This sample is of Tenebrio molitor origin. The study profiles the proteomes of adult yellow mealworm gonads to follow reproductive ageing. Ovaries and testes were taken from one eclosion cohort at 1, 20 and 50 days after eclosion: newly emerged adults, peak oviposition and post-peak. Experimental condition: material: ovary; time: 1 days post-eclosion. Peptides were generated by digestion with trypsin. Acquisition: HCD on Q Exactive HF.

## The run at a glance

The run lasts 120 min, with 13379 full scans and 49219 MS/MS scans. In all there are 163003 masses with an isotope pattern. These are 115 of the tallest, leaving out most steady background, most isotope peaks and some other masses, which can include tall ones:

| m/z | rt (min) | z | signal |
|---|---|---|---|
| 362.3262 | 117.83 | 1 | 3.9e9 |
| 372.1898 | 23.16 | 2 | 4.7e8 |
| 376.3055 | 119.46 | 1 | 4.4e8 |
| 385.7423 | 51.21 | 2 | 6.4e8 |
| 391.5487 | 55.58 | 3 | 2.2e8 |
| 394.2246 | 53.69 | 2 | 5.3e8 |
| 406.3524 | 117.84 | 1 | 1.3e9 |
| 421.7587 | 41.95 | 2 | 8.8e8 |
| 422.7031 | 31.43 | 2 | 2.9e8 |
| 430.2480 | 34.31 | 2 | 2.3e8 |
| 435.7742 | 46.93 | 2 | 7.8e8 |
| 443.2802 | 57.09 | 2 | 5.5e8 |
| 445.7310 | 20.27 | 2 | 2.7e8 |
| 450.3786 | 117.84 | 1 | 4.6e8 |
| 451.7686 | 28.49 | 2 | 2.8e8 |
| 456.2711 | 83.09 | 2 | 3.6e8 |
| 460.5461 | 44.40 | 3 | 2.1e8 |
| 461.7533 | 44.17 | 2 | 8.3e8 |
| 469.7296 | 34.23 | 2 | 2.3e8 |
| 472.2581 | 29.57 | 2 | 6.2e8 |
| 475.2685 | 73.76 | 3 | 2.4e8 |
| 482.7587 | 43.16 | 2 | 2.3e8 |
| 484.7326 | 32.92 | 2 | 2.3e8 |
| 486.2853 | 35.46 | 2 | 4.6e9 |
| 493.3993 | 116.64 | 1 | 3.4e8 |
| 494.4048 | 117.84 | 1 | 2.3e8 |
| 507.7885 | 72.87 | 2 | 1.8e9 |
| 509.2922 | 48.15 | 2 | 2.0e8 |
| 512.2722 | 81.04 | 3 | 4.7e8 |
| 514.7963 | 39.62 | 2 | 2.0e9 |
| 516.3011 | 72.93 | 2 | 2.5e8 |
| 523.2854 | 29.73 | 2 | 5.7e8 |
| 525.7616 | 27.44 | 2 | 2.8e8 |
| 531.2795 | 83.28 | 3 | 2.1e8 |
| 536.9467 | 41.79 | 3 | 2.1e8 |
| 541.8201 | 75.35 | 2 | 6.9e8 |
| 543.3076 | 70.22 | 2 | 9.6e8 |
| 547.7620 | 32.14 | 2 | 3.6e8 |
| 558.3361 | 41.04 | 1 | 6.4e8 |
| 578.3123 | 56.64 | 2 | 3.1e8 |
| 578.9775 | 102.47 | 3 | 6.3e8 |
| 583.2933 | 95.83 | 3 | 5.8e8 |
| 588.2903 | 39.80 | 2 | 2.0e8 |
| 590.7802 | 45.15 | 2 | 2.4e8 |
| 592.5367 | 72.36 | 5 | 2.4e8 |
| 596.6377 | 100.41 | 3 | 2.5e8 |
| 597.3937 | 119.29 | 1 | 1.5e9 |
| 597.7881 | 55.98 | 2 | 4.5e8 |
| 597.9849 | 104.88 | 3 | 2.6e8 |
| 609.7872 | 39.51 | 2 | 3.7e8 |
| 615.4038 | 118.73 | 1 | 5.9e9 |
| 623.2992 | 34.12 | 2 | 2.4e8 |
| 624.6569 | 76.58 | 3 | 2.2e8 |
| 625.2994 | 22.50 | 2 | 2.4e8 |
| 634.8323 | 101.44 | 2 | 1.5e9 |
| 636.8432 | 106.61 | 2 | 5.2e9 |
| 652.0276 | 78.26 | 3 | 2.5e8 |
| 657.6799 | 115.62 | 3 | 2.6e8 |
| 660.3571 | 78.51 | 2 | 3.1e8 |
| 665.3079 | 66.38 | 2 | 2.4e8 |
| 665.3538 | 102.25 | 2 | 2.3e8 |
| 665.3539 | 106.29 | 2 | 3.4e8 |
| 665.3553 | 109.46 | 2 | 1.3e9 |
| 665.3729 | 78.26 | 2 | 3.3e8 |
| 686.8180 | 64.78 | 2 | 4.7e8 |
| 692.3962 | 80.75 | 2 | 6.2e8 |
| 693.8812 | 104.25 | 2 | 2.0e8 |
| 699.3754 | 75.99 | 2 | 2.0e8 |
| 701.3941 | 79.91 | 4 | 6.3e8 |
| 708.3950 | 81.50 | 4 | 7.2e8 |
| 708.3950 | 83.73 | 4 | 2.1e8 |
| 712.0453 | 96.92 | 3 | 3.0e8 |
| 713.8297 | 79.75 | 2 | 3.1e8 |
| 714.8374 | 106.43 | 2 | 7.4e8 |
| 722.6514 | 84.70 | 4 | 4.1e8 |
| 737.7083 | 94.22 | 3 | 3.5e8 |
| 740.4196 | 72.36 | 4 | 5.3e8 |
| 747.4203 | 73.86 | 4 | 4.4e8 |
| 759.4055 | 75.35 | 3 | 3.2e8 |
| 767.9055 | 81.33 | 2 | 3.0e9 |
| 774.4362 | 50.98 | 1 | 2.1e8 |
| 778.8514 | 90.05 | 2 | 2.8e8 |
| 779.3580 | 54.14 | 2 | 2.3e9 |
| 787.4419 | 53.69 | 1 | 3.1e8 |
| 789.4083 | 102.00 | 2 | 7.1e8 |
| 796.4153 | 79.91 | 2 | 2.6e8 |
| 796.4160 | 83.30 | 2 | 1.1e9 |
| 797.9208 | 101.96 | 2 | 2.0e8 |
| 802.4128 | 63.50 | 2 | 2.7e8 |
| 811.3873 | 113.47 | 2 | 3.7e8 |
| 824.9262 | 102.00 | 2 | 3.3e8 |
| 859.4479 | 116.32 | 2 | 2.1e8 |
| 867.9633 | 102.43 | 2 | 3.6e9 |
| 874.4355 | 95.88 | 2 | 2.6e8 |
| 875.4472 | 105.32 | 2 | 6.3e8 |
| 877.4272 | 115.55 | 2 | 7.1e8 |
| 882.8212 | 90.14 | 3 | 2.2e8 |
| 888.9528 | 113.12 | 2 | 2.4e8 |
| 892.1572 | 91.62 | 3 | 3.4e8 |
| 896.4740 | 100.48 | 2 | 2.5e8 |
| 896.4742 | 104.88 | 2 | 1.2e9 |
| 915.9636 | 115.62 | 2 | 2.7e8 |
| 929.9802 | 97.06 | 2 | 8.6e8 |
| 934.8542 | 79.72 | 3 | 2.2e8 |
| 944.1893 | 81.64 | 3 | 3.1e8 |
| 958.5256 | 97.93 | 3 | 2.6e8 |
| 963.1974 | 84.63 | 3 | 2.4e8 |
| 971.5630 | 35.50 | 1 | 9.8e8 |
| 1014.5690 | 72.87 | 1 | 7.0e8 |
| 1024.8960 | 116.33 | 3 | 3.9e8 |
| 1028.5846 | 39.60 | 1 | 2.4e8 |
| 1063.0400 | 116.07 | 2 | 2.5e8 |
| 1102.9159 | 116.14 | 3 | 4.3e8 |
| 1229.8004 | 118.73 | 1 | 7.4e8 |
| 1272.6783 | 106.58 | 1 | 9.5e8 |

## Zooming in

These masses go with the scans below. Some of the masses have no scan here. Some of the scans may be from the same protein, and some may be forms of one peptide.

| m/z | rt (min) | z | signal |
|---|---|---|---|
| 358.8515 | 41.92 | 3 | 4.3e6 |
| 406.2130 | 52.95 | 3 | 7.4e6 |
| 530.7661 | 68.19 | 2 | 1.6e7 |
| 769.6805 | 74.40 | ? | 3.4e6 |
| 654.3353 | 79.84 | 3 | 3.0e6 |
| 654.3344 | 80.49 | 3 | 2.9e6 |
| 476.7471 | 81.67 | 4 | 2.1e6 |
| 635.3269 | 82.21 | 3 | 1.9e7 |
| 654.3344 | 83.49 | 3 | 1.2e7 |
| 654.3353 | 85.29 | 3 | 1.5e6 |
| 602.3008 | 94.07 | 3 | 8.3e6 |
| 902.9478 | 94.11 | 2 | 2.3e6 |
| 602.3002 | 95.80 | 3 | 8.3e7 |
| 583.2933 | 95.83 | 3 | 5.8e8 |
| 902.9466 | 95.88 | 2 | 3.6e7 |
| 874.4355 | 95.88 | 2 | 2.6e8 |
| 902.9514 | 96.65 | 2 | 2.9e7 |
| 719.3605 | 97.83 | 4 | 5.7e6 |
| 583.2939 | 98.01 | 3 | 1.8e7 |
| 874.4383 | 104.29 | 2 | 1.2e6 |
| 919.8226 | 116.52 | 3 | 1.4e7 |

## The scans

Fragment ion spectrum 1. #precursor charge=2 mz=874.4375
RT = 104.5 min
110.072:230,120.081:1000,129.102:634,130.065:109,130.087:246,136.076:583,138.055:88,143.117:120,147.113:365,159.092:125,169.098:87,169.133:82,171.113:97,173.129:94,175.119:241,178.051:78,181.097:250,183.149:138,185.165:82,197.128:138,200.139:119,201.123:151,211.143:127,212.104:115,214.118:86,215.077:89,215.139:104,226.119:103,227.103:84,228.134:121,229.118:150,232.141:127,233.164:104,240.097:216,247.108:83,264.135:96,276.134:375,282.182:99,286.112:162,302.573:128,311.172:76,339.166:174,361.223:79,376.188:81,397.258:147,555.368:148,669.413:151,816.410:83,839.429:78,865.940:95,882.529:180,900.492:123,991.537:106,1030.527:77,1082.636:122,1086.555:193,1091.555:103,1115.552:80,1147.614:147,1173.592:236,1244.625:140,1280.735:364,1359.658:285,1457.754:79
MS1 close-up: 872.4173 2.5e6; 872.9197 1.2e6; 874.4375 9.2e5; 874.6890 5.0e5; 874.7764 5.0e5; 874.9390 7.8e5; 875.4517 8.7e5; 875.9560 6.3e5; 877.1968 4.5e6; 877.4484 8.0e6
Proposed peptide: AGFIDASGEFQLDHIK
Confidence: 0.99
Close rivals: none
Peak annotations: 147.113 y1 +K, 397.258 y3 +HI, 900.492 y7, 1086.555 y9 +GE, 1173.592 y10 +S, 1244.625 y11 +A, 1359.658 y12 +D, 276.134 b3 +AGF, 129.102 y1-H2O, 130.087 y1-NH3, 376.188 FID internal, 110.072 imm. H, 120.081 imm. F

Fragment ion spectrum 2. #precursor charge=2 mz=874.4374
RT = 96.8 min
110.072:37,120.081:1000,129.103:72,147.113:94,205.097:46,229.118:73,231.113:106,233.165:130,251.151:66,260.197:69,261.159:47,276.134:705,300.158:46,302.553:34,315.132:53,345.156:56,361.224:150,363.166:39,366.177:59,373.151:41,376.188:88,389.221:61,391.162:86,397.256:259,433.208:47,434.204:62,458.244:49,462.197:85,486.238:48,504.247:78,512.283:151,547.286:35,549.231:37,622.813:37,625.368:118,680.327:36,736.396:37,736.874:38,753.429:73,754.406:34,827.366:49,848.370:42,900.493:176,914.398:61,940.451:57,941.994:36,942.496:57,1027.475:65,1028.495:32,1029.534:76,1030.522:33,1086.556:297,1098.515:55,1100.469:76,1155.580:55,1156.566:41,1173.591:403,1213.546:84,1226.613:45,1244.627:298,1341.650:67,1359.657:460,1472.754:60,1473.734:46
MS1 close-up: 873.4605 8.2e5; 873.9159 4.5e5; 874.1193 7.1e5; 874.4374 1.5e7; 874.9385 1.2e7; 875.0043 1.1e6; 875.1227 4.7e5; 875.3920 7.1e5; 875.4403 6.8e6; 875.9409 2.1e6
The same precursor as scan 1, but 8 min earlier. The peaks in common include scan 1's b3, y1, y3, y7, y9, y10, y11 and y12.
Proposed peptide: AGFIDASGEFQLDHIK
Confidence: 0.99
Close rivals: none
Peak annotations: 147.113 y1 +K, 260.197 y2 +I, 397.256 y3 +H, 512.283 y4 +D, 625.368 y5 +L, 753.429 y6 +Q, 900.493 y7 +F, 1029.534 y8 +E, 1086.556 y9 +G, 1173.591 y10 +S, 1244.627 y11 +A, 622.813 y11^2, 1359.657 y12 +D, 680.327 y12^2, 1472.754 y13 +I, 736.874 y13^2, 276.134 b3 +AGF, 389.221 b4 +I, 504.247 b5 +D, 129.103 y1-H2O, 736.396 y6-NH3, 1155.580 y10-H2O, 1156.566 y10-NH3, 1226.613 y11-H2O, 1341.650 y12-H2O, 486.238 b5-H2O, 361.224 a4, 205.097 GF internal, 229.118 ID internal, 233.165 FI-CO internal, 251.151 HI internal, 261.159 FI internal, 300.158 IDA internal, 366.177 LDH internal, 376.188 FID internal, 433.208 GFID internal, 462.197 GEFQ internal, 110.072 imm. H, 120.081 imm. F

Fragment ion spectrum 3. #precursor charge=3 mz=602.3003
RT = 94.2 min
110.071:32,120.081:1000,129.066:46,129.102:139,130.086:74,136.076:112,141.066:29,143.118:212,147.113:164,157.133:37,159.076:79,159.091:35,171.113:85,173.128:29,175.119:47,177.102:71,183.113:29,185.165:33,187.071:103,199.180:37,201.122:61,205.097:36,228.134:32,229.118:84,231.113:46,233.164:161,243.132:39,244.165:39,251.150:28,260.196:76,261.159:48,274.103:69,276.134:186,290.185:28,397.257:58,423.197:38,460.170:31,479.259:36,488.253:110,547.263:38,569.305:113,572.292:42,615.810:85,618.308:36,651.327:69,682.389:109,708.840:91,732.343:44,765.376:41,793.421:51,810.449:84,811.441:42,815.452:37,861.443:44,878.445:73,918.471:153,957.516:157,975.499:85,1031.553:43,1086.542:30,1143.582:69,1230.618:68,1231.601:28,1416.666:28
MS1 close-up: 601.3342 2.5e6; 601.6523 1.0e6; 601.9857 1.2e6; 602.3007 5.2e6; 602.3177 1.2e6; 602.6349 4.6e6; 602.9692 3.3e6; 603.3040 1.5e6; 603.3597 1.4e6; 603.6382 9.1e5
Against scan 1, this peptide measures about 57.02 Da heavier. Recurring here: scan 1's b3, y1 and y3. Moved by the same mass: scan 1's y7 to 957.516, y9 to 1143.582, y10 to 1230.618, y12 to 1416.666.
Proposed peptide: AGFIDASGEFQLD[Carbamidomethyl]HIK
Confidence: 0.85
Close rivals: AGFIDASGEFQLDH[Carbamidomethyl]IK - 0.05
The doubt is over which residue is modified.
Peak annotations, taking the likeliest candidate: 147.113 y1 +K, 260.196 y2 +I, 397.257 y3 +H, 569.305 y4 +D[Carbamidomethyl], 682.389 y5 +L, 810.449 y6 +Q, 957.516 y7 +F, 479.259 y7^2, 1143.582 y9 +GE, 572.292 y9^2, 1230.618 y10 +S, 615.810 y10^2, 651.327 y11^2 +A, 1416.666 y12 +D, 708.840 y12^2, 765.376 y13^2 +I, 129.066 b2 +AG, 276.134 b3 +F, 129.102 y1-H2O, 130.086 y1-NH3, 793.421 y6-NH3, 141.066 AS-H2O internal, 159.076 AS internal, 177.102 GF-CO internal, 187.071 DA internal, 201.122 ID-CO internal, 205.097 GF internal, 229.118 ID internal, 233.164 FI-CO internal, 251.150 HI internal, 261.159 FI internal, 274.103 DAS internal, 423.197 LD[Carbamidomethyl]H internal, 110.071 imm. H, 120.081 imm. F

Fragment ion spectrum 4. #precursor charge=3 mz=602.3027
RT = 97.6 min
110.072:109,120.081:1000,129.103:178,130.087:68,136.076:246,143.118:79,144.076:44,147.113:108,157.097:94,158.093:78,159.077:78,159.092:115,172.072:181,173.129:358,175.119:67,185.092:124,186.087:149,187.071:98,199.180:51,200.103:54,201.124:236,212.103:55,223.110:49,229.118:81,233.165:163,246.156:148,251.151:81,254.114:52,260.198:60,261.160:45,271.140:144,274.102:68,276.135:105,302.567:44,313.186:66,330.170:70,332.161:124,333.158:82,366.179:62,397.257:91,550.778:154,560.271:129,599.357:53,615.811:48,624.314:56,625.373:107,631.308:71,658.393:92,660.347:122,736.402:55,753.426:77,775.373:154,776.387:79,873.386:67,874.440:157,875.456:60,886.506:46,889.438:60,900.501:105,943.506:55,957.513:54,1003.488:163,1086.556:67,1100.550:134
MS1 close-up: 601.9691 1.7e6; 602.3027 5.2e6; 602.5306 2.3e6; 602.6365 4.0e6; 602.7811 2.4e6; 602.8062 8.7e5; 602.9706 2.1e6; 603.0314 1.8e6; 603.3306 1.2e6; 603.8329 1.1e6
The same precursor as scan 3, but 3 min later. A modification may sit on another residue here, which would move the fragments between the two sites. The peaks in common include scan 3's y1, y2 and y3.
Proposed peptide: [Carbamidomethyl]-AGFIDASGEFQLDHIK
Confidence: 0.55
Close rivals: AGFIDASGE[Carbamidomethyl]FQLDHIK - 0.10; something unlisted - 0.35
The doubt is over which residue is modified.
Peak annotations, taking the likeliest candidate: 147.113 y1 +K, 260.198 y2 +I, 397.257 y3 +H, 625.373 y5 +LD, 313.186 y5^2, 753.426 y6 +Q, 900.501 y7 +F, 1086.556 y9 +GE, 186.087 b2 +[Carbamidomethyl]-AG, 333.158 b3 +F, 129.103 y1-H2O, 130.087 y1-NH3, 736.402 y6-NH3, 158.093 a2, 274.102 DAS internal, 366.179 LDH internal, 110.072 imm. H, 120.081 imm. F

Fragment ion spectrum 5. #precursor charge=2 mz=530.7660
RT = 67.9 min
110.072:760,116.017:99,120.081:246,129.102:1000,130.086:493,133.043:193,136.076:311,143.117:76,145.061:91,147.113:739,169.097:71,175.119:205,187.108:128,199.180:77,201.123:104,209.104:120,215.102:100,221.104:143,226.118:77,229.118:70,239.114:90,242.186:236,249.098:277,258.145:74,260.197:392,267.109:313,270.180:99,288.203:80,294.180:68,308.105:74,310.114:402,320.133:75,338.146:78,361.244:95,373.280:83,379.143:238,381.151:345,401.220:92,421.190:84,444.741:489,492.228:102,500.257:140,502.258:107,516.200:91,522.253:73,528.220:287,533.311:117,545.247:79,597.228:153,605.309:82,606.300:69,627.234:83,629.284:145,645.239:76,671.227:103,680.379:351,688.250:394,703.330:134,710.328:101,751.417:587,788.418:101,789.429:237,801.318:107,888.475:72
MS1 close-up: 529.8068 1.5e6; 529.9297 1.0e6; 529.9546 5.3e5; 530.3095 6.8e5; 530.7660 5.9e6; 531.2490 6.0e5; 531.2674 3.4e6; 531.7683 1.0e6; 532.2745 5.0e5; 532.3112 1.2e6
Proposed peptide: [Carbamyl]-EHAFC[Carbamidomethyl]ILK
Confidence: 0.90
Close rivals: none
Peak annotations: 147.113 y1 +K, 260.197 y2 +L, 373.280 y3 +I, 533.311 y4 +C[Carbamidomethyl], 680.379 y5 +F, 751.417 y6 +A, 888.475 y7 +H, 444.741 y7^2, 310.114 b2 +[Carbamyl]-EH, 381.151 b3 +A, 528.220 b4 +F, 688.250 b5 +C[Carbamidomethyl], 129.102 y1-H2O, 130.086 y1-NH3, 242.186 y2-H2O, 145.061 a1, 522.253 prec-NH3^2, 209.104 HA internal, 308.105 FC[Carbamidomethyl] internal, 379.143 AFC[Carbamidomethyl] internal, 421.190 FC[Carbamidomethyl]I internal, 492.228 AFC[Carbamidomethyl]I internal, 516.200 HAFC[Carbamidomethyl] internal, 110.072 imm. H, 120.081 imm. F, 133.043 imm. C(cam)

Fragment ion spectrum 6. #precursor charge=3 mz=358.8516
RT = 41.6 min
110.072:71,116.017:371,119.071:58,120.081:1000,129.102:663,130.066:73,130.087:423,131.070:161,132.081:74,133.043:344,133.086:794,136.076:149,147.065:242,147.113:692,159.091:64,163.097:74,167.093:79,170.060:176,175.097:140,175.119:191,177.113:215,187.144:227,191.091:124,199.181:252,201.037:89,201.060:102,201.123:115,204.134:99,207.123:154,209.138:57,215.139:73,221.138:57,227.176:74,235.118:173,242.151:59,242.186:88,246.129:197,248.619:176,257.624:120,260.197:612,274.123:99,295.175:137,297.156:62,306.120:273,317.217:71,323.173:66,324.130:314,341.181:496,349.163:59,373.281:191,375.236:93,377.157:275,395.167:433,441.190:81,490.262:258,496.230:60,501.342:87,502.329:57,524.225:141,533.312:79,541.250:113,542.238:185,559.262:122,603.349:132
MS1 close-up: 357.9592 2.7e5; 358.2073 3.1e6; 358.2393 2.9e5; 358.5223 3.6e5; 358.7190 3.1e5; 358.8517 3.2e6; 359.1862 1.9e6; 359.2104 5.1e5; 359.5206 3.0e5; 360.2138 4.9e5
Proposed peptide: EH[Carbamidomethyl]AFC[Carbamidomethyl]ILK
Confidence: 0.35
Close rivals: [Carbamidomethyl]-EHAFC[Carbamidomethyl]ILK - 0.30; E[Carbamidomethyl]HAFC[Carbamidomethyl]ILK - 0.10; something unlisted - 0.25
The doubt is over which residue is modified.
Peak annotations, taking the likeliest candidate: 147.113 y1 +K, 260.197 y2 +L, 373.281 y3 +I, 187.144 y3^2, 533.312 y4 +C[Carbamidomethyl], 324.130 b2 +EH[Carbamidomethyl], 395.167 b3 +A, 542.238 b4 +F, 129.102 y1-H2O, 130.087 y1-NH3, 242.186 y2-H2O, 306.120 b2-H2O, 377.157 b3-H2O, 524.225 b4-H2O, 110.072 imm. H, 120.081 imm. F, 133.043 imm. C(cam)

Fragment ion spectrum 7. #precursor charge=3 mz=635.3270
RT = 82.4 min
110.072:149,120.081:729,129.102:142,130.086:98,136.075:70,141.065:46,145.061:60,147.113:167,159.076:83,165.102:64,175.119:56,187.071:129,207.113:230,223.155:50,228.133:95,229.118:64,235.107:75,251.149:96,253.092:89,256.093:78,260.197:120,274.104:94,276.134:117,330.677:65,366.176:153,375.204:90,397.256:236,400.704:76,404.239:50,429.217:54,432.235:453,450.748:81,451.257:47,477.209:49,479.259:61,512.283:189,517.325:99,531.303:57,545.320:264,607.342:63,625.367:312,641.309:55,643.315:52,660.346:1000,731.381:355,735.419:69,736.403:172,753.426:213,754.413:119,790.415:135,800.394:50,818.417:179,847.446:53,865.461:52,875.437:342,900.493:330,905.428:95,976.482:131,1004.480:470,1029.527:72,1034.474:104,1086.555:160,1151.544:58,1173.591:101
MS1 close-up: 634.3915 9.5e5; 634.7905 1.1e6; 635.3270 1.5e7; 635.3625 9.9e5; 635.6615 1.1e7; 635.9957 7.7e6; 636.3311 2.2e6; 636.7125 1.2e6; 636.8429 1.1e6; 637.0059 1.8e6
Compared with scan 3, the neutral mass is about 99.08 Da heavier. Recurring here: scan 3's y1, y2 and y3.
Proposed peptide: RAGFIDASGEFQLDHIK
Confidence: 0.99
Close rivals: none
Peak annotations: 147.113 y1 +K, 260.197 y2 +I, 397.256 y3 +H, 512.283 y4 +D, 625.367 y5 +L, 753.426 y6 +Q, 900.493 y7 +F, 450.748 y7^2, 1029.527 y8 +E, 1086.555 y9 +G, 1173.591 y10 +S, 432.235 b4, 545.320 b5 +I, 660.346 b6 +D, 330.677 b6^2, 731.381 b7 +A, 818.417 b8 +S, 875.437 b9 +G, 1004.480 b10 +E, 1151.544 b11 +F, 129.102 y1-H2O, 130.086 y1-NH3, 735.419 y6-H2O, 736.403 y6-NH3, 643.315 b6-NH3, 400.704 b8-H2O^2, 429.217 b9-H2O^2, 404.239 a4, 517.325 a5, 790.415 a8, 847.446 a9, 976.482 a10, 141.065 AS-H2O internal, 145.061 SG internal, 159.076 AS internal, 187.071 DA internal, 223.155 HI-CO internal, 229.118 ID internal, 251.149 HI internal, 253.092 DH internal, 256.093 DAS-H2O internal, 274.104 DAS internal, 276.134 FQ internal, 366.176 LDH internal, 479.259 LDHI internal, 110.072 imm. H, 120.081 imm. F

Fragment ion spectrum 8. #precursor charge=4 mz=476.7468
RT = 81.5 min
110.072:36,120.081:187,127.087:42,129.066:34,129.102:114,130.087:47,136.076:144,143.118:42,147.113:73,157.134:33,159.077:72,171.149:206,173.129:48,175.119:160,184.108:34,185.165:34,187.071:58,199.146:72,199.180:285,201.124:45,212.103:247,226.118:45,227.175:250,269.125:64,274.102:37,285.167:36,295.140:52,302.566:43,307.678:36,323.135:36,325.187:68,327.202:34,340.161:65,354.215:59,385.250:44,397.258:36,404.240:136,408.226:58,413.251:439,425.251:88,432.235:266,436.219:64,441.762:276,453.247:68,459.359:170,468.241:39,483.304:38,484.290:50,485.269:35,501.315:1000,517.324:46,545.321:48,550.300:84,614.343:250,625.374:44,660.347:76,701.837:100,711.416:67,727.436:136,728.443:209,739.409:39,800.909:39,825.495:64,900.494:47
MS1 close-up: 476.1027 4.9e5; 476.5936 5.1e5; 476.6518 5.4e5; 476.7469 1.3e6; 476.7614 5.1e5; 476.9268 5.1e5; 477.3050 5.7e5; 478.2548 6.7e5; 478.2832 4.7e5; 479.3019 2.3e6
Same neutral mass as scan 7, in a different charge state. Shared peaks include scan 7's b4, b5, b6, y1, y3, y5 and y7.
Proposed peptide: RAGFIDASGEFQLDHIK
Confidence: 0.90
Close rivals: none
Peak annotations: 147.113 y1 +K, 397.258 y3 +HI, 625.374 y5 +LD, 900.494 y7 +FQ, 285.167 b3 +RAG, 432.235 b4 +F, 545.321 b5 +I, 660.347 b6 +D, 129.102 y1-H2O, 130.087 y1-NH3, 404.240 a4, 517.324 a5, 110.072 imm. H, 120.081 imm. F

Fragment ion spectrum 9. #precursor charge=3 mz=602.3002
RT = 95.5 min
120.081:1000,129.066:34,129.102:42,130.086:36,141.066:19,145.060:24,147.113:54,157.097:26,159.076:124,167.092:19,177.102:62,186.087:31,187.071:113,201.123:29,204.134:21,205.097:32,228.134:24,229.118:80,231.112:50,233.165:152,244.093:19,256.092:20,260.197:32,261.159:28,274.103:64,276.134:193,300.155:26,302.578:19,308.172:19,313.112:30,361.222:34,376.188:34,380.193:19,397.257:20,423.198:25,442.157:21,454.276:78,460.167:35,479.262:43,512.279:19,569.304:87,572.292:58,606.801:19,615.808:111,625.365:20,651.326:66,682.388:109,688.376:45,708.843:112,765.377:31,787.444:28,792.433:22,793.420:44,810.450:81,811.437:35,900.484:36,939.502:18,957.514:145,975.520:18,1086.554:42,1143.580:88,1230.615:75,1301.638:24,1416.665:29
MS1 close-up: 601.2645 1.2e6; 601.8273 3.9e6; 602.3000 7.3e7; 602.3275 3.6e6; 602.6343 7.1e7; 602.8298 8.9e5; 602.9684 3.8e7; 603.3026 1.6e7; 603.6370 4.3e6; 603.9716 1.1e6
The same precursor as scan 3. A modification may sit on another residue here, which would move the fragments between the two sites. Shared peaks include scan 3's y9, y9^2, y10, y10^2, y11^2, y12, y12^2 and y13^2.
Proposed peptide: AGFIDASGEFQLDH[Carbamidomethyl]IK
Confidence: 0.65
Close rivals: AGFIDASGEFQLD[Carbamidomethyl]HIK - 0.10; something unlisted - 0.25
The doubt is over which residue is modified.
Peak annotations, taking the likeliest candidate: 147.113 y1 +K, 260.197 y2 +I, 454.276 y3 +H[Carbamidomethyl], 569.304 y4 +D, 682.388 y5 +L, 810.450 y6 +Q, 957.514 y7 +F, 479.262 y7^2, 1086.554 y8 +E, 1143.580 y9 +G, 572.292 y9^2, 1230.615 y10 +S, 615.808 y10^2, 1301.638 y11 +A, 651.326 y11^2, 1416.665 y12 +D, 708.843 y12^2, 765.377 y13^2 +I, 129.066 b2 +AG, 276.134 b3 +F, 129.102 y1-H2O, 130.086 y1-NH3, 792.433 y6-H2O, 793.420 y6-NH3, 939.502 y7-H2O, 606.801 y10-H2O^2, 141.066 AS-H2O internal, 145.060 SG internal, 159.076 AS internal, 177.102 GF-CO internal, 187.071 DA internal, 201.123 ID-CO internal, 205.097 GF internal, 229.118 ID internal, 233.165 FI-CO internal, 256.092 DAS-H2O internal, 261.159 FI internal, 274.103 DAS internal, 300.155 IDA internal, 308.172 H[Carbamidomethyl]I internal, 376.188 FID internal, 423.198 LDH[Carbamidomethyl] internal, 120.081 imm. F

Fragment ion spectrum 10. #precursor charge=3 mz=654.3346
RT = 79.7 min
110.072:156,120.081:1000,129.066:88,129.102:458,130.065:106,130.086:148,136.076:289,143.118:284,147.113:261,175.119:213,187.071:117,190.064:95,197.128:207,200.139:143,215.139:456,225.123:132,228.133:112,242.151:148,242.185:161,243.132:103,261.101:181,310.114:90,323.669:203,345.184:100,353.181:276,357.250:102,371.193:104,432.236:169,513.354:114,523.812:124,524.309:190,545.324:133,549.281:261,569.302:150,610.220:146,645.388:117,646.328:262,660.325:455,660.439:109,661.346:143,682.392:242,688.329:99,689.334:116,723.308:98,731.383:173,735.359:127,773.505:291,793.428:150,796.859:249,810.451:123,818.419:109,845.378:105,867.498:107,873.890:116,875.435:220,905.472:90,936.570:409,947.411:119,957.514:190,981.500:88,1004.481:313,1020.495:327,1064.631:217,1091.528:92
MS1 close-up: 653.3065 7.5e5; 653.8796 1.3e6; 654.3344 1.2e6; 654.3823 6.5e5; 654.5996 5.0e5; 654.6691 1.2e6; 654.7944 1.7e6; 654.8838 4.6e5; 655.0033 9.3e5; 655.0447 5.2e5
Against scan 7, the neutral mass is about 57.02 Da heavier. The peaks in common include that scan's b4, b5, b7, b8, b9, b10 and y1. Moved by the same mass: scan 7's y4 to 569.302, y5 to 682.392, y6 to 810.451, y7 to 957.514.
Proposed peptide: RAGFIDASGEFQLDH[Carbamidomethyl]IK
Confidence: 0.55
Close rivals: RAGFIDASGEFQLD[Carbamidomethyl]HIK - 0.20; something unlisted - 0.25
The doubt is over which residue is modified.
Peak annotations, taking the likeliest candidate: 147.113 y1 +K, 569.302 y4 +DH[Carbamidomethyl]I, 682.392 y5 +L, 810.451 y6 +Q, 957.514 y7 +F, 432.236 b4, 545.324 b5 +I, 731.383 b7 +DA, 818.419 b8 +S, 875.435 b9 +G, 1004.481 b10 +E, 129.102 y1-H2O, 130.086 y1-NH3, 242.185 y2-H2O, 793.428 y6-NH3, 688.329 b13-NH3^2, 110.072 imm. H, 120.081 imm. F

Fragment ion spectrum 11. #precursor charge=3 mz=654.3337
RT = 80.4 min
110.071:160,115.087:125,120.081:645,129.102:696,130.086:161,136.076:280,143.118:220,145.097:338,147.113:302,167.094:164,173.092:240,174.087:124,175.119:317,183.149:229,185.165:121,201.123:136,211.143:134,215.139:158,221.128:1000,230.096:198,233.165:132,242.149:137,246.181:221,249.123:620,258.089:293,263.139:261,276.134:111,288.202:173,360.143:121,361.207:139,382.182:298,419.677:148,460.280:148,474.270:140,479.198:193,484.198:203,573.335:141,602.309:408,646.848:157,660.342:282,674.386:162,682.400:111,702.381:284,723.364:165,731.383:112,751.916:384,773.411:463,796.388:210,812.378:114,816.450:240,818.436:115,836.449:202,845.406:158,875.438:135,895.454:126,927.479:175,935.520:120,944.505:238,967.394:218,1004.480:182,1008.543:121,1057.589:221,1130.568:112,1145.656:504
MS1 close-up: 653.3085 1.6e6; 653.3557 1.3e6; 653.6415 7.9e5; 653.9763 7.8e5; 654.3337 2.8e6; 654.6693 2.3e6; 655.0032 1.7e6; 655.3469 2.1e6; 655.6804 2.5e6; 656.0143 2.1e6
Proposed peptide: RAGFIDASGEFQLDH[Carbamidomethyl]IK
Confidence: 0.30
Close rivals: RAGFIDASGEFQLD[Carbamidomethyl]HIK - 0.10; something unlisted - 0.60
The doubt is over which residue is modified.
Peak annotations, taking the likeliest candidate: 147.113 y1 +K, 660.342 b6, 731.383 b7 +A, 875.438 b9 +SG, 1004.480 b10 +E, 129.102 y1-H2O, 130.086 y1-NH3, 110.071 imm. H, 120.081 imm. F

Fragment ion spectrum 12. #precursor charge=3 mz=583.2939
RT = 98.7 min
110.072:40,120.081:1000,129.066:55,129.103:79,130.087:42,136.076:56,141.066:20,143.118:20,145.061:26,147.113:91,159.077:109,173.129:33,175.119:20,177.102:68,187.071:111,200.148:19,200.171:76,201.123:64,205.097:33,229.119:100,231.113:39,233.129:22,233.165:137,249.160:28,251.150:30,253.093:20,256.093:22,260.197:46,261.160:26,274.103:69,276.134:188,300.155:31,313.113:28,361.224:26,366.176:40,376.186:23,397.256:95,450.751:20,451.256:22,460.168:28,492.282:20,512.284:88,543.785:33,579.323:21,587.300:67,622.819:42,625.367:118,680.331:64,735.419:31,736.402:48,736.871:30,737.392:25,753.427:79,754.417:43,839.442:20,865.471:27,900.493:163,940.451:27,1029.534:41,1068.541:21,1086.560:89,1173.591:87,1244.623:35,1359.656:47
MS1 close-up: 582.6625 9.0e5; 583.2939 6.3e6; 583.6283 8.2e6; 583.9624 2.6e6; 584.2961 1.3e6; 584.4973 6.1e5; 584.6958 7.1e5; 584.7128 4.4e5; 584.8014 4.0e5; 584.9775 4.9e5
Same neutral mass as scan 2, at another charge, but 2 min later. The peaks in common include that scan's y8, y9, y10, y11, y11^2, y12, y12^2 and y13^2.
Proposed peptide: AGFIDASGEFQLDHIK
Confidence: 0.99
Close rivals: none
Peak annotations: 147.113 y1 +K, 260.197 y2 +I, 397.256 y3 +H, 512.284 y4 +D, 625.367 y5 +L, 753.427 y6 +Q, 900.493 y7 +F, 450.751 y7^2, 1029.534 y8 +E, 1086.560 y9 +G, 543.785 y9^2, 1173.591 y10 +S, 587.300 y10^2, 1244.623 y11 +A, 622.819 y11^2, 1359.656 y12 +D, 680.331 y12^2, 736.871 y13^2 +I, 129.066 b2 +AG, 276.134 b3 +F, 129.103 y1-H2O, 130.087 y1-NH3, 735.419 y6-H2O, 736.402 y6-NH3, 1068.541 y9-H2O, 141.066 AS-H2O internal, 145.061 SG internal, 159.077 AS internal, 177.102 GF-CO internal, 187.071 DA internal, 201.123 ID-CO internal, 205.097 GF internal, 229.119 ID internal, 233.165 FI-CO internal, 251.150 HI internal, 253.093 DH internal, 256.093 DAS-H2O internal, 261.160 FI internal, 274.103 DAS internal, 300.155 IDA internal, 366.176 LDH internal, 376.186 FID internal, 110.072 imm. H, 120.081 imm. F, 451.256 y7^2+i

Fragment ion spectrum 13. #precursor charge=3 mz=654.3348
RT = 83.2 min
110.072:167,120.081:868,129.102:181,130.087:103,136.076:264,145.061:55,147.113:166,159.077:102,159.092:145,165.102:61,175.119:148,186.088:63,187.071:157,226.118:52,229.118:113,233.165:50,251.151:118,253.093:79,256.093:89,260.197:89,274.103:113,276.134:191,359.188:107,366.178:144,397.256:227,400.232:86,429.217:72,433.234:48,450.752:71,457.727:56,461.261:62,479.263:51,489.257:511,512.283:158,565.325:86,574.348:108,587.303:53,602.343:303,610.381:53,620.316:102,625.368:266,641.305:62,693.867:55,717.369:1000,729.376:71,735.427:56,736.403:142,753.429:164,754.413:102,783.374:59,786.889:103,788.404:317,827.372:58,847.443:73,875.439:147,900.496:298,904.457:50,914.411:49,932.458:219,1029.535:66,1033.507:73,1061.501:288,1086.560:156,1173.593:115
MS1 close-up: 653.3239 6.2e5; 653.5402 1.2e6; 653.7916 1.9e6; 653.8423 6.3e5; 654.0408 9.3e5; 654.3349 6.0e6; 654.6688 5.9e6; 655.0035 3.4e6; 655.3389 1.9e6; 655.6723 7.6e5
Relative to scan 7, this peptide measures about 57.02 Da heavier. Recurring here: that scan's y4, y5, y6, y7, y7^2, y8, y9 and y10. Moved by the same mass, divided by the ion's charge: that scan's b4 to 489.257, b5 to 602.343, b6 to 717.369, b6^2 to 359.188, b7 to 788.404.
Proposed peptide: [Carbamidomethyl]-RAGFIDASGEFQLDHIK
Confidence: 0.70
Close rivals: something unlisted - 0.30
Peak annotations: 147.113 y1 +K, 260.197 y2 +I, 397.256 y3 +H, 512.283 y4 +D, 625.368 y5 +L, 753.429 y6 +Q, 900.496 y7 +F, 450.752 y7^2, 1029.535 y8 +E, 1086.560 y9 +G, 1173.593 y10 +S, 587.303 y10^2, 489.257 b4, 602.343 b5 +I, 717.369 b6 +D, 359.188 b6^2, 788.404 b7 +A, 875.439 b8 +S, 932.458 b9 +G, 1061.501 b10 +E, 129.102 y1-H2O, 130.087 y1-NH3, 736.403 y6-NH3, 429.217 b8-H2O^2, 457.727 b9-H2O^2, 461.261 a4, 574.348 a5, 847.443 a8, 1033.507 a10, 145.061 SG internal, 159.077 AS internal, 187.071 DA internal, 229.118 ID internal, 251.151 HI internal, 253.093 DH internal, 256.093 DAS-H2O internal, 274.103 DAS internal, 276.134 FQ internal, 366.178 LDH internal, 479.263 LDHI internal, 110.072 imm. H, 120.081 imm. F

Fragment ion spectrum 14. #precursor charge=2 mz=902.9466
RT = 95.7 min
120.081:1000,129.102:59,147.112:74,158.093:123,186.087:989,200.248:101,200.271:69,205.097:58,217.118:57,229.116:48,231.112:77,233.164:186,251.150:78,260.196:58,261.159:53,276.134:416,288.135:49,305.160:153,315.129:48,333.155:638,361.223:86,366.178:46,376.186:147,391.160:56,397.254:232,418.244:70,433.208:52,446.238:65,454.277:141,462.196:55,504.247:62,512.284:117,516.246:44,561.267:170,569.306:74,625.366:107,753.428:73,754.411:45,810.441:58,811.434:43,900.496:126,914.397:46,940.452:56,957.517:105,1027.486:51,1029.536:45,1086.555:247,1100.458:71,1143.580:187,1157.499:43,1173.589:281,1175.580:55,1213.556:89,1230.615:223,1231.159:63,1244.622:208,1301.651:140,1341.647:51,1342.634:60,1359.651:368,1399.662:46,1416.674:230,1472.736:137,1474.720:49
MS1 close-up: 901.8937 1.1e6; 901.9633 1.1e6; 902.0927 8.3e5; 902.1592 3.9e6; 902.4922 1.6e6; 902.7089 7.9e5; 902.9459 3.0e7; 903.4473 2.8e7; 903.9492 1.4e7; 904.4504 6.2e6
Same neutral mass as scan 3, at another charge, but 2 min later. A modification may sit on another residue here, which would move the fragments between the two sites. Shared peaks include scan 3's y1, y2 and y3.
Proposed peptide: [Carbamidomethyl]-AGFIDASGEFQLDHIK
Confidence: 0.75
Close rivals: something unlisted - 0.25
Peak annotations: 147.112 y1 +K, 260.196 y2 +I, 397.254 y3 +H, 512.284 y4 +D, 625.366 y5 +L, 753.428 y6 +Q, 900.496 y7 +F, 1029.536 y8 +E, 1086.555 y9 +G, 1173.589 y10 +S, 1244.622 y11 +A, 1359.651 y12 +D, 1472.736 y13 +I, 186.087 b2 +[Carbamidomethyl]-AG, 333.155 b3 +F, 446.238 b4 +I, 561.267 b5 +D, 129.102 y1-H2O, 1341.647 y12-H2O, 1342.634 y12-NH3, 158.093 a2, 305.160 a3, 418.244 a4, 205.097 GF internal, 229.116 ID internal, 233.164 FI-CO internal, 251.150 HI internal, 261.159 FI internal, 276.134 FQ internal, 366.178 LDH internal, 376.186 FID internal, 433.208 GFID internal, 462.196 GEFQ internal, 504.247 FQLD internal, 120.081 imm. F

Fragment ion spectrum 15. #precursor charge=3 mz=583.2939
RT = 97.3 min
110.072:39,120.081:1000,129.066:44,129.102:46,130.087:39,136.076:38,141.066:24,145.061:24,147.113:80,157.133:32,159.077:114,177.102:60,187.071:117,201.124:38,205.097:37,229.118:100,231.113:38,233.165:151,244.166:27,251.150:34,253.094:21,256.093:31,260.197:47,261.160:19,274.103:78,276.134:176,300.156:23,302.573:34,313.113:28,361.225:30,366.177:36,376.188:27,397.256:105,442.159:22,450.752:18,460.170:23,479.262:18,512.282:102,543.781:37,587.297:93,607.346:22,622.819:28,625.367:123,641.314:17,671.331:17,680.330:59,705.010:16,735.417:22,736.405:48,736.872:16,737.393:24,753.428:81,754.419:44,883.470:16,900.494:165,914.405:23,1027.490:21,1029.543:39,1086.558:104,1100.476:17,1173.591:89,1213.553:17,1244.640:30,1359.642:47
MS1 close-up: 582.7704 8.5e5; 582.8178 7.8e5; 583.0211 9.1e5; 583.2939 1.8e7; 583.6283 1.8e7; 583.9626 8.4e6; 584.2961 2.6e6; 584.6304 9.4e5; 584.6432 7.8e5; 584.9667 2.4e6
The same precursor as scan 12. Recurring here: that scan's y8, y9, y9^2, y10, y10^2, y11^2, y12^2 and y13^2.
Proposed peptide: AGFIDASGEFQLDHIK
Confidence: 0.99
Close rivals: none
Peak annotations: 147.113 y1 +K, 260.197 y2 +I, 397.256 y3 +H, 512.282 y4 +D, 625.367 y5 +L, 753.428 y6 +Q, 900.494 y7 +F, 450.752 y7^2, 1029.543 y8 +E, 1086.558 y9 +G, 543.781 y9^2, 1173.591 y10 +S, 587.297 y10^2, 622.819 y11^2 +A, 680.330 y12^2 +D, 736.872 y13^2 +I, 129.066 b2 +AG, 276.134 b3 +F, 129.102 y1-H2O, 130.087 y1-NH3, 735.417 y6-H2O, 736.405 y6-NH3, 883.470 y7-NH3, 671.331 y12-H2O^2, 141.066 AS-H2O internal, 145.061 SG internal, 159.077 AS internal, 177.102 GF-CO internal, 187.071 DA internal, 201.124 ID-CO internal, 205.097 GF internal, 229.118 ID internal, 233.165 FI-CO internal, 251.150 HI internal, 253.094 DH internal, 256.093 DAS-H2O internal, 261.160 FI internal, 274.103 DAS internal, 300.156 IDA internal, 366.177 LDH internal, 376.188 FID internal, 479.262 LDHI internal, 110.072 imm. H, 120.081 imm. F

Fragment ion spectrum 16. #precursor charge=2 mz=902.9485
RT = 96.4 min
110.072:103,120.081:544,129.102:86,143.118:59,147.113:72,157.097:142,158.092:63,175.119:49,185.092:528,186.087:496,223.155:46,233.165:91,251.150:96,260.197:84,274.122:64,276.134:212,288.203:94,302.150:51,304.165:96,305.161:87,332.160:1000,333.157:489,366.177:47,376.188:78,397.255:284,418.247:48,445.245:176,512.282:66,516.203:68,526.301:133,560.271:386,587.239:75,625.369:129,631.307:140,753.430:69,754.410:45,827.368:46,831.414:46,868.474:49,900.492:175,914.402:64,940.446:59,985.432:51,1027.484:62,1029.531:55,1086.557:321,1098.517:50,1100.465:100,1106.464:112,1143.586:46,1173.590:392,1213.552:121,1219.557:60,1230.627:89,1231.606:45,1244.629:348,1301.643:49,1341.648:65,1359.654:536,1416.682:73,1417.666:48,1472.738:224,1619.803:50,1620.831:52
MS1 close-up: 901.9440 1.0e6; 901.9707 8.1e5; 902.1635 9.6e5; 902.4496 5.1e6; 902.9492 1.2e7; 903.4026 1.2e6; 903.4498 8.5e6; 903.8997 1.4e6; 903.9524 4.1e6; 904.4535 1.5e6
The same neutral mass as scan 3, at another charge, but 2 min later. A modification may sit on another residue here, which would move the fragments between the two sites. The peaks in common include scan 3's y1, y2 and y3.
Proposed peptide: [Carbamidomethyl]-AGFIDASGEFQLDHIK
Confidence: 0.70
Close rivals: something unlisted - 0.30
Peak annotations: 147.113 y1 +K, 260.197 y2 +I, 397.255 y3 +H, 512.282 y4 +D, 625.369 y5 +L, 753.430 y6 +Q, 900.492 y7 +F, 1029.531 y8 +E, 1086.557 y9 +G, 1173.590 y10 +S, 1244.629 y11 +A, 1359.654 y12 +D, 1472.738 y13 +I, 1619.803 y14 +F, 186.087 b2 +[Carbamidomethyl]-AG, 333.157 b3 +F, 129.102 y1-H2O, 1341.648 y12-H2O, 158.092 a2, 305.161 a3, 223.155 HI-CO internal, 251.150 HI internal, 276.134 FQ internal, 366.177 LDH internal, 376.188 FID internal, 110.072 imm. H, 120.081 imm. F

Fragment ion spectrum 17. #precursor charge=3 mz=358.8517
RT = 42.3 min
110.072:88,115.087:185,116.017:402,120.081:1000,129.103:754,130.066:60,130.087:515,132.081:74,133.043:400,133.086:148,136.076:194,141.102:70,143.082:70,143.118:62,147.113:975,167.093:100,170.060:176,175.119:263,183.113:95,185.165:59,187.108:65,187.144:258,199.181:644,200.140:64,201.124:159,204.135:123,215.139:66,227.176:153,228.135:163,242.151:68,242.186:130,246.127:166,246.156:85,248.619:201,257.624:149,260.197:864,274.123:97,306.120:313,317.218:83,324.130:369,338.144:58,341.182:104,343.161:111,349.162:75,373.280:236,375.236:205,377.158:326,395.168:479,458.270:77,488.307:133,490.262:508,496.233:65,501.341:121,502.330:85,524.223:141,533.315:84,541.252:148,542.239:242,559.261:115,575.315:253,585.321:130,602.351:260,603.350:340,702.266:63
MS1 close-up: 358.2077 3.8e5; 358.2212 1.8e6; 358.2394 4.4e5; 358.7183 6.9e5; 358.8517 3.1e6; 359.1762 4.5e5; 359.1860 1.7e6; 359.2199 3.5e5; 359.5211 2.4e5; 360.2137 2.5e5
Proposed peptide: EH[Carbamidomethyl]AFC[Carbamidomethyl]ILK
Confidence: 0.35
Close rivals: [Carbamidomethyl]-EHAFC[Carbamidomethyl]ILK - 0.30; E[Carbamidomethyl]HAFC[Carbamidomethyl]ILK - 0.10; something unlisted - 0.25
The doubt is over which residue is modified.
Peak annotations, taking the likeliest candidate: 147.113 y1 +K, 260.197 y2 +L, 373.280 y3 +I, 187.144 y3^2, 533.315 y4 +C[Carbamidomethyl], 324.130 b2 +EH[Carbamidomethyl], 395.168 b3 +A, 542.239 b4 +F, 702.266 b5 +C[Carbamidomethyl], 129.103 y1-H2O, 130.087 y1-NH3, 242.186 y2-H2O, 306.120 b2-H2O, 377.158 b3-H2O, 524.223 b4-H2O, 199.181 IL-CO internal, 227.176 IL internal, 246.127 C[Carbamidomethyl]I-CO internal, 274.123 C[Carbamidomethyl]I internal, 110.072 imm. H, 120.081 imm. F, 133.043 imm. C(cam)

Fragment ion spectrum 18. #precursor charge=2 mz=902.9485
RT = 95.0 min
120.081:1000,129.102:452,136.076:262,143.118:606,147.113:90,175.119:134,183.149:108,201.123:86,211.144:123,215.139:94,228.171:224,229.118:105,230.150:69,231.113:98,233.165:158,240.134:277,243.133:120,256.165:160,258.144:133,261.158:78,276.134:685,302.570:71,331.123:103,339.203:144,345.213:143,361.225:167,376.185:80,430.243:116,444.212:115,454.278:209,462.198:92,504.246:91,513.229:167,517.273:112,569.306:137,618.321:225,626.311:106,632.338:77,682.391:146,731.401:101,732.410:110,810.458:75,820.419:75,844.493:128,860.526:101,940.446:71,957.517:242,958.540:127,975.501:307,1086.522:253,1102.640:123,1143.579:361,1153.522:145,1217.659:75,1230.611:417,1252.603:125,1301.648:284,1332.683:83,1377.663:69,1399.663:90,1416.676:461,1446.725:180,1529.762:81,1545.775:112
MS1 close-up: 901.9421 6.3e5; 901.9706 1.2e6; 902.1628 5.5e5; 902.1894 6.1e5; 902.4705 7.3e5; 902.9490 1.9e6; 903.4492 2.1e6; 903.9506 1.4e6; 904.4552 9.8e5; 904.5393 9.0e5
Same neutral mass as scan 3, in a different charge state. A modification may sit on another residue here, which would move the fragments between the two sites. Recurring here: scan 3's b3, y1, y4, y5, y7, y9, y10 and y12.
Proposed peptide: AGFIDASGEFQLDH[Carbamidomethyl]IK
Confidence: 0.75
Close rivals: something unlisted - 0.25
Peak annotations: 147.113 y1 +K, 454.278 y3 +H[Carbamidomethyl]I, 569.306 y4 +D, 682.391 y5 +L, 957.517 y7 +FQ, 1143.579 y9 +GE, 1230.611 y10 +S, 1301.648 y11 +A, 1416.676 y12 +D, 1529.762 y13 +I, 276.134 b3 +AGF, 504.246 b5 +ID, 129.102 y1-H2O, 331.123 DASG internal, 376.185 FID internal, 462.198 GEFQ internal, 120.081 imm. F

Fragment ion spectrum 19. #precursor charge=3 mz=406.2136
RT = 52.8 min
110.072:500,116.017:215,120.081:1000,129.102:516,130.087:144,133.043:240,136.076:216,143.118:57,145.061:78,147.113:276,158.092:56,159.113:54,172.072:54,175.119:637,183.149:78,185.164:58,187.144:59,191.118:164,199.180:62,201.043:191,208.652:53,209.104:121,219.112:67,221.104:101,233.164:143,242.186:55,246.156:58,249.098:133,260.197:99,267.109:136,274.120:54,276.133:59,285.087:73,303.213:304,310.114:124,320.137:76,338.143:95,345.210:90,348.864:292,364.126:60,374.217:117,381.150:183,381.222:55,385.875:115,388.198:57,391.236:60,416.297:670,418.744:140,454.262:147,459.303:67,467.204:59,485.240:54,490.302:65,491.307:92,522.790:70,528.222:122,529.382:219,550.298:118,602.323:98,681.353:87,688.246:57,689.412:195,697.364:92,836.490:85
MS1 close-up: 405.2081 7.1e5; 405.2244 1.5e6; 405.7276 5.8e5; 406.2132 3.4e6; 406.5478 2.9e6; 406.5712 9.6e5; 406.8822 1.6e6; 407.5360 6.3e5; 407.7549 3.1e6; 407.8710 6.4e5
Relative to scan 5, this peptide measures about 156.10 Da heavier. Recurring here: that scan's b2, b3, b4 and b5. Moved by the same mass: scan 5's y1 to 303.213 (y2 here), y2 to 416.297 (y3 here), y3 to 529.382 (y4 here), y4 to 689.412 (y5 here), y5 to 836.490 (y6 here).
Proposed peptide: [Carbamyl]-EHAFC[Carbamidomethyl]ILKR
Confidence: 0.90
Close rivals: none
Peak annotations: 175.119 y1 +R, 303.213 y2 +K, 416.297 y3 +L, 208.652 y3^2, 529.382 y4 +I, 689.412 y5 +C[Carbamidomethyl], 345.210 y5^2, 836.490 y6 +F, 418.744 y6^2, 454.262 y7^2 +A, 522.790 y8^2 +H, 348.864 y8^3, 310.114 b2 +[Carbamyl]-EH, 381.150 b3 +A, 528.222 b4 +F, 688.246 b5 +C[Carbamidomethyl], 158.092 y1-NH3, 145.061 a1, 191.118 AF-CO internal, 209.104 HA internal, 219.112 AF internal, 242.186 LK internal, 274.120 C[Carbamidomethyl]I internal, 110.072 imm. H, 120.081 imm. F, 133.043 imm. C(cam)

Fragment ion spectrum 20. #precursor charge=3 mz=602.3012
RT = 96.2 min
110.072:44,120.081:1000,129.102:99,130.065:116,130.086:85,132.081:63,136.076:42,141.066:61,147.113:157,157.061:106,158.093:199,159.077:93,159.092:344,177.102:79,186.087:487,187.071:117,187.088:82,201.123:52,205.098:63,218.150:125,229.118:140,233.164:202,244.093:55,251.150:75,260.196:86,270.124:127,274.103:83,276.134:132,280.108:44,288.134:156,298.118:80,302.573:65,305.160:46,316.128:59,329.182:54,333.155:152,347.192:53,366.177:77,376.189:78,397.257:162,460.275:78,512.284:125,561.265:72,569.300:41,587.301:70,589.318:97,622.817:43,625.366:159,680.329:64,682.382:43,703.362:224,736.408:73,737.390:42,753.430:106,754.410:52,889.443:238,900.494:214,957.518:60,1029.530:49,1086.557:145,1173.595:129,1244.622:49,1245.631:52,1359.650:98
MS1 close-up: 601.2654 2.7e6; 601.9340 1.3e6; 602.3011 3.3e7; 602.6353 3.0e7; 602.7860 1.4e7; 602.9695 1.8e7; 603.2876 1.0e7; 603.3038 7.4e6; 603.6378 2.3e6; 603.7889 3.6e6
The same precursor as scan 3, but 2 min later. A modification may sit on another residue here, which would move the fragments between the two sites. Shared peaks include that scan's y1, y2 and y3.
Proposed peptide: [Carbamidomethyl]-AGFIDASGEFQLDHIK
Confidence: 0.70
Close rivals: something unlisted - 0.30
Peak annotations: 147.113 y1 +K, 260.196 y2 +I, 397.257 y3 +H, 512.284 y4 +D, 625.366 y5 +L, 753.430 y6 +Q, 900.494 y7 +F, 1029.530 y8 +E, 1086.557 y9 +G, 1173.595 y10 +S, 587.301 y10^2, 1244.622 y11 +A, 622.817 y11^2, 1359.650 y12 +D, 680.329 y12^2, 186.087 b2 +[Carbamidomethyl]-AG, 333.155 b3 +F, 561.265 b5 +ID, 129.102 y1-H2O, 130.086 y1-NH3, 736.408 y6-NH3, 158.093 a2, 305.160 a3, 141.066 AS-H2O internal, 159.077 AS internal, 177.102 GF-CO internal, 187.071 DA internal, 201.123 ID-CO internal, 205.098 GF internal, 229.118 ID internal, 251.150 HI internal, 274.103 DAS internal, 276.134 FQ internal, 366.177 LDH internal, 376.189 FID internal, 110.072 imm. H, 120.081 imm. F, 1245.631 y11+i

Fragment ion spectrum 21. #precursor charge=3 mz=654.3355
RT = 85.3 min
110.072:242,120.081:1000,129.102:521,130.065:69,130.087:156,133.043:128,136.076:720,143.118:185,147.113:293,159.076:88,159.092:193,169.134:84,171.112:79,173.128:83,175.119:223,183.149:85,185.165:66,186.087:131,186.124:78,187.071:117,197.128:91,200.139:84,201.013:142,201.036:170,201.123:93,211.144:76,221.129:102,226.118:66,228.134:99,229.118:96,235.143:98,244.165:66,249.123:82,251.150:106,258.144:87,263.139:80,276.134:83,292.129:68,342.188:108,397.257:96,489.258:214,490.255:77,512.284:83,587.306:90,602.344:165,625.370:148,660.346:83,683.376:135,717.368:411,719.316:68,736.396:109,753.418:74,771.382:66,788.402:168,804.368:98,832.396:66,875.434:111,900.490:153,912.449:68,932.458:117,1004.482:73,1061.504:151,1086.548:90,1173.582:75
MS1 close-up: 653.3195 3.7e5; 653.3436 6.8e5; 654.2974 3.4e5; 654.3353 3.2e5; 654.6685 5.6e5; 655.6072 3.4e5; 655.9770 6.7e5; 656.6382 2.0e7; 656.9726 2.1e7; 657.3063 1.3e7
Against scan 7, this peptide measures about 57.03 Da heavier. Shared peaks include scan 7's y1, y3, y4, y5, y6, y7, y9 and y10. Shifted by that mass: scan 7's b4 to 489.258, b5 to 602.344, b6 to 717.368, b7 to 788.402, b8 to 875.434.
Proposed peptide: [Carbamidomethyl]-RAGFIDASGEFQLDHIK
Confidence: 0.70
Close rivals: something unlisted - 0.30
Peak annotations: 147.113 y1 +K, 397.257 y3 +HI, 512.284 y4 +D, 625.370 y5 +L, 753.418 y6 +Q, 900.490 y7 +F, 1086.548 y9 +GE, 1173.582 y10 +S, 587.306 y10^2, 342.188 b3 +[Carbamidomethyl]-RAG, 489.258 b4 +F, 602.344 b5 +I, 717.368 b6 +D, 788.402 b7 +A, 875.434 b8 +S, 932.458 b9 +G, 1061.504 b10 +E, 129.102 y1-H2O, 130.087 y1-NH3, 736.396 y6-NH3, 771.382 b7-NH3, 159.076 AS internal, 187.071 DA internal, 201.123 ID-CO internal, 229.118 ID internal, 251.150 HI internal, 276.134 FQ internal, 110.072 imm. H, 120.081 imm. F

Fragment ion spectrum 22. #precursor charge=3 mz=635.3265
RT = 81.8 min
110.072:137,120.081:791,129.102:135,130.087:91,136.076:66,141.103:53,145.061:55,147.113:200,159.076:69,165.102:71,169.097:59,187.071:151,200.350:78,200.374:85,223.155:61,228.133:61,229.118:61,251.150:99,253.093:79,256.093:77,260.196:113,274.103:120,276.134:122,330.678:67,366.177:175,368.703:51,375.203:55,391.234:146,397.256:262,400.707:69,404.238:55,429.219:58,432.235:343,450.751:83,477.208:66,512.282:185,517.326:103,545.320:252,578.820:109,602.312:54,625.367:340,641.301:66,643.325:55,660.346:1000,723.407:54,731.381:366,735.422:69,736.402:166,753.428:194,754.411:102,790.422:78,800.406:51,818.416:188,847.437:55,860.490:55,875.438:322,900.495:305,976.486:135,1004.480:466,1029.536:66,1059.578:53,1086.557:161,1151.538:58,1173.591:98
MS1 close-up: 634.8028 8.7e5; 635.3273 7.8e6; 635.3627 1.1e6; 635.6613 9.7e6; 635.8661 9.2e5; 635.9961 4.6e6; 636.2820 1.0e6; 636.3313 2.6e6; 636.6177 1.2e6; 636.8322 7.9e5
Same neutral mass as scan 8, at another charge and at about the same time. Shared peaks include that scan's b4, b5, b6, y1, y3, y5 and y7.
Proposed peptide: RAGFIDASGEFQLDHIK
Confidence: 0.99
Close rivals: none
Peak annotations: 147.113 y1 +K, 260.196 y2 +I, 397.256 y3 +H, 512.282 y4 +D, 625.367 y5 +L, 753.428 y6 +Q, 900.495 y7 +F, 450.751 y7^2, 1029.536 y8 +E, 1086.557 y9 +G, 1173.591 y10 +S, 432.235 b4, 545.320 b5 +I, 660.346 b6 +D, 330.678 b6^2, 731.381 b7 +A, 818.416 b8 +S, 875.438 b9 +G, 1004.480 b10 +E, 1151.538 b11 +F, 129.102 y1-H2O, 130.087 y1-NH3, 735.422 y6-H2O, 736.402 y6-NH3, 368.703 y6-NH3^2, 643.325 b6-NH3, 800.406 b8-H2O, 400.707 b8-H2O^2, 429.219 b9-H2O^2, 404.238 a4, 517.326 a5, 790.422 a8, 847.437 a9, 976.486 a10, 145.061 SG internal, 159.076 AS internal, 187.071 DA internal, 223.155 HI-CO internal, 229.118 ID internal, 251.150 HI internal, 253.093 DH internal, 256.093 DAS-H2O internal, 274.103 DAS internal, 276.134 FQ internal, 366.177 LDH internal, 110.072 imm. H, 120.081 imm. F

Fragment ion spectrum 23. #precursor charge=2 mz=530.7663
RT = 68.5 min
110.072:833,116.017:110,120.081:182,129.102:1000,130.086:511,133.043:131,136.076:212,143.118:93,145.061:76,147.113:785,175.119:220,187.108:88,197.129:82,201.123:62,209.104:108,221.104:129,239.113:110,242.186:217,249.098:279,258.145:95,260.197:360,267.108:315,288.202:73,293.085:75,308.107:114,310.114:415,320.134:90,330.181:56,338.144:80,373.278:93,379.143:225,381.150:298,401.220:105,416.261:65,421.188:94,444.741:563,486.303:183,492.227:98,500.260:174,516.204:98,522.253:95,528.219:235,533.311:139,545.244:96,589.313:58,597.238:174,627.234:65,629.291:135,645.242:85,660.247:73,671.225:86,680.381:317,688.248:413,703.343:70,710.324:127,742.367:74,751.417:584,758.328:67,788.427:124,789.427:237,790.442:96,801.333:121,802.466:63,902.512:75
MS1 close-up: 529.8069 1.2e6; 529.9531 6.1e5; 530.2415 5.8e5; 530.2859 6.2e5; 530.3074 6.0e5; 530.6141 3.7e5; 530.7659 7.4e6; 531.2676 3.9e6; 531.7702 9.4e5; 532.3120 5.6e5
Same precursor as scan 5. Recurring here: scan 5's b5, y1, y2, y3, y4, y5, y6 and y7^2.
Proposed peptide: [Carbamyl]-EHAFC[Carbamidomethyl]ILK
Confidence: 0.90
Close rivals: none
Peak annotations: 147.113 y1 +K, 260.197 y2 +L, 373.278 y3 +I, 533.311 y4 +C[Carbamidomethyl], 680.381 y5 +F, 751.417 y6 +A, 444.741 y7^2 +H, 310.114 b2 +[Carbamyl]-EH, 381.150 b3 +A, 528.219 b4 +F, 688.248 b5 +C[Carbamidomethyl], 801.333 b6 +I, 129.102 y1-H2O, 130.086 y1-NH3, 242.186 y2-H2O, 145.061 a1, 522.253 prec-NH3^2, 209.104 HA internal, 308.107 FC[Carbamidomethyl] internal, 379.143 AFC[Carbamidomethyl] internal, 421.188 FC[Carbamidomethyl]I internal, 492.227 AFC[Carbamidomethyl]I internal, 516.204 HAFC[Carbamidomethyl] internal, 110.072 imm. H, 120.081 imm. F, 133.043 imm. C(cam)

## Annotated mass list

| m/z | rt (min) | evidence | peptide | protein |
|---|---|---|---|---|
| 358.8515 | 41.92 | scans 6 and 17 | EH[Carbamidomethyl]AFC[Carbamidomethyl]ILK (only a guess) | Uncharacterized protein (A0A8J6HLZ5), if the peptide is right |
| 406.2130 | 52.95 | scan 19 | [Carbamyl]-EHAFC[Carbamidomethyl]ILKR | Uncharacterized protein (A0A8J6HLZ5) |
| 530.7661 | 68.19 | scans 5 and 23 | [Carbamyl]-EHAFC[Carbamidomethyl]ILK | Uncharacterized protein (A0A8J6HLZ5) |
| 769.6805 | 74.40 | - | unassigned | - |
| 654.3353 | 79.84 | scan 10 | RAGFIDASGEFQLDH[Carbamidomethyl]IK (uncertain) | Uncharacterized protein (A0A8J6HLZ5), if the peptide is right |
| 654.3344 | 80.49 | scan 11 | RAGFIDASGEFQLDH[Carbamidomethyl]IK (only a guess) | Uncharacterized protein (A0A8J6HLZ5), if the peptide is right |
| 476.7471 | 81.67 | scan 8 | RAGFIDASGEFQLDHIK | Uncharacterized protein (A0A8J6HLZ5) |
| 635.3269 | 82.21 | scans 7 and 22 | RAGFIDASGEFQLDHIK | Uncharacterized protein (A0A8J6HLZ5) |
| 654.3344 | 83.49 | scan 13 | [Carbamidomethyl]-RAGFIDASGEFQLDHIK (uncertain) | Uncharacterized protein (A0A8J6HLZ5), if the peptide is right |
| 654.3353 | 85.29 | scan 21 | [Carbamidomethyl]-RAGFIDASGEFQLDHIK (uncertain) | Uncharacterized protein (A0A8J6HLZ5), if the peptide is right |
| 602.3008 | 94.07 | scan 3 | AGFIDASGEFQLD[Carbamidomethyl]HIK (site uncertain) | Uncharacterized protein (A0A8J6HLZ5) |
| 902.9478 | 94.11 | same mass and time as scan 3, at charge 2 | AGFIDASGEFQLD[Carbamidomethyl]HIK (site uncertain) | Uncharacterized protein (A0A8J6HLZ5) |
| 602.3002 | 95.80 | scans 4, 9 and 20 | [Carbamidomethyl]-AGFIDASGEFQLDHIK (uncertain) | Uncharacterized protein (A0A8J6HLZ5), if the peptide is right |
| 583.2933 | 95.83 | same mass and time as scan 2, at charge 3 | AGFIDASGEFQLDHIK | Uncharacterized protein (A0A8J6HLZ5) |
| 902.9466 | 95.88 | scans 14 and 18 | [Carbamidomethyl]-AGFIDASGEFQLDHIK (uncertain) | Uncharacterized protein (A0A8J6HLZ5), if the peptide is right |
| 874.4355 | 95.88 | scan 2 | AGFIDASGEFQLDHIK | Uncharacterized protein (A0A8J6HLZ5) |
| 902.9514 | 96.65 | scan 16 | [Carbamidomethyl]-AGFIDASGEFQLDHIK (uncertain) | Uncharacterized protein (A0A8J6HLZ5), if the peptide is right |
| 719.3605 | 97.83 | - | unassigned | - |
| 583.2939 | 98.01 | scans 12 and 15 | AGFIDASGEFQLDHIK | Uncharacterized protein (A0A8J6HLZ5) |
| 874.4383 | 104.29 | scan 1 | AGFIDASGEFQLDHIK | Uncharacterized protein (A0A8J6HLZ5) |
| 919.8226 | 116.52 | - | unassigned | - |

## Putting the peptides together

- Scans 1, 2, 3, 5, 7, 8, 12, 15, 19, 22 and 23: 4 peptides of Uncharacterized protein (GEV33_006798, A0A8J6HLZ5). These scans cover residues 291-315 of its 358 residues. Scans 4, 6, 9, 10, 11, 13, 14, 16, 17, 18, 20 and 21 may belong here too.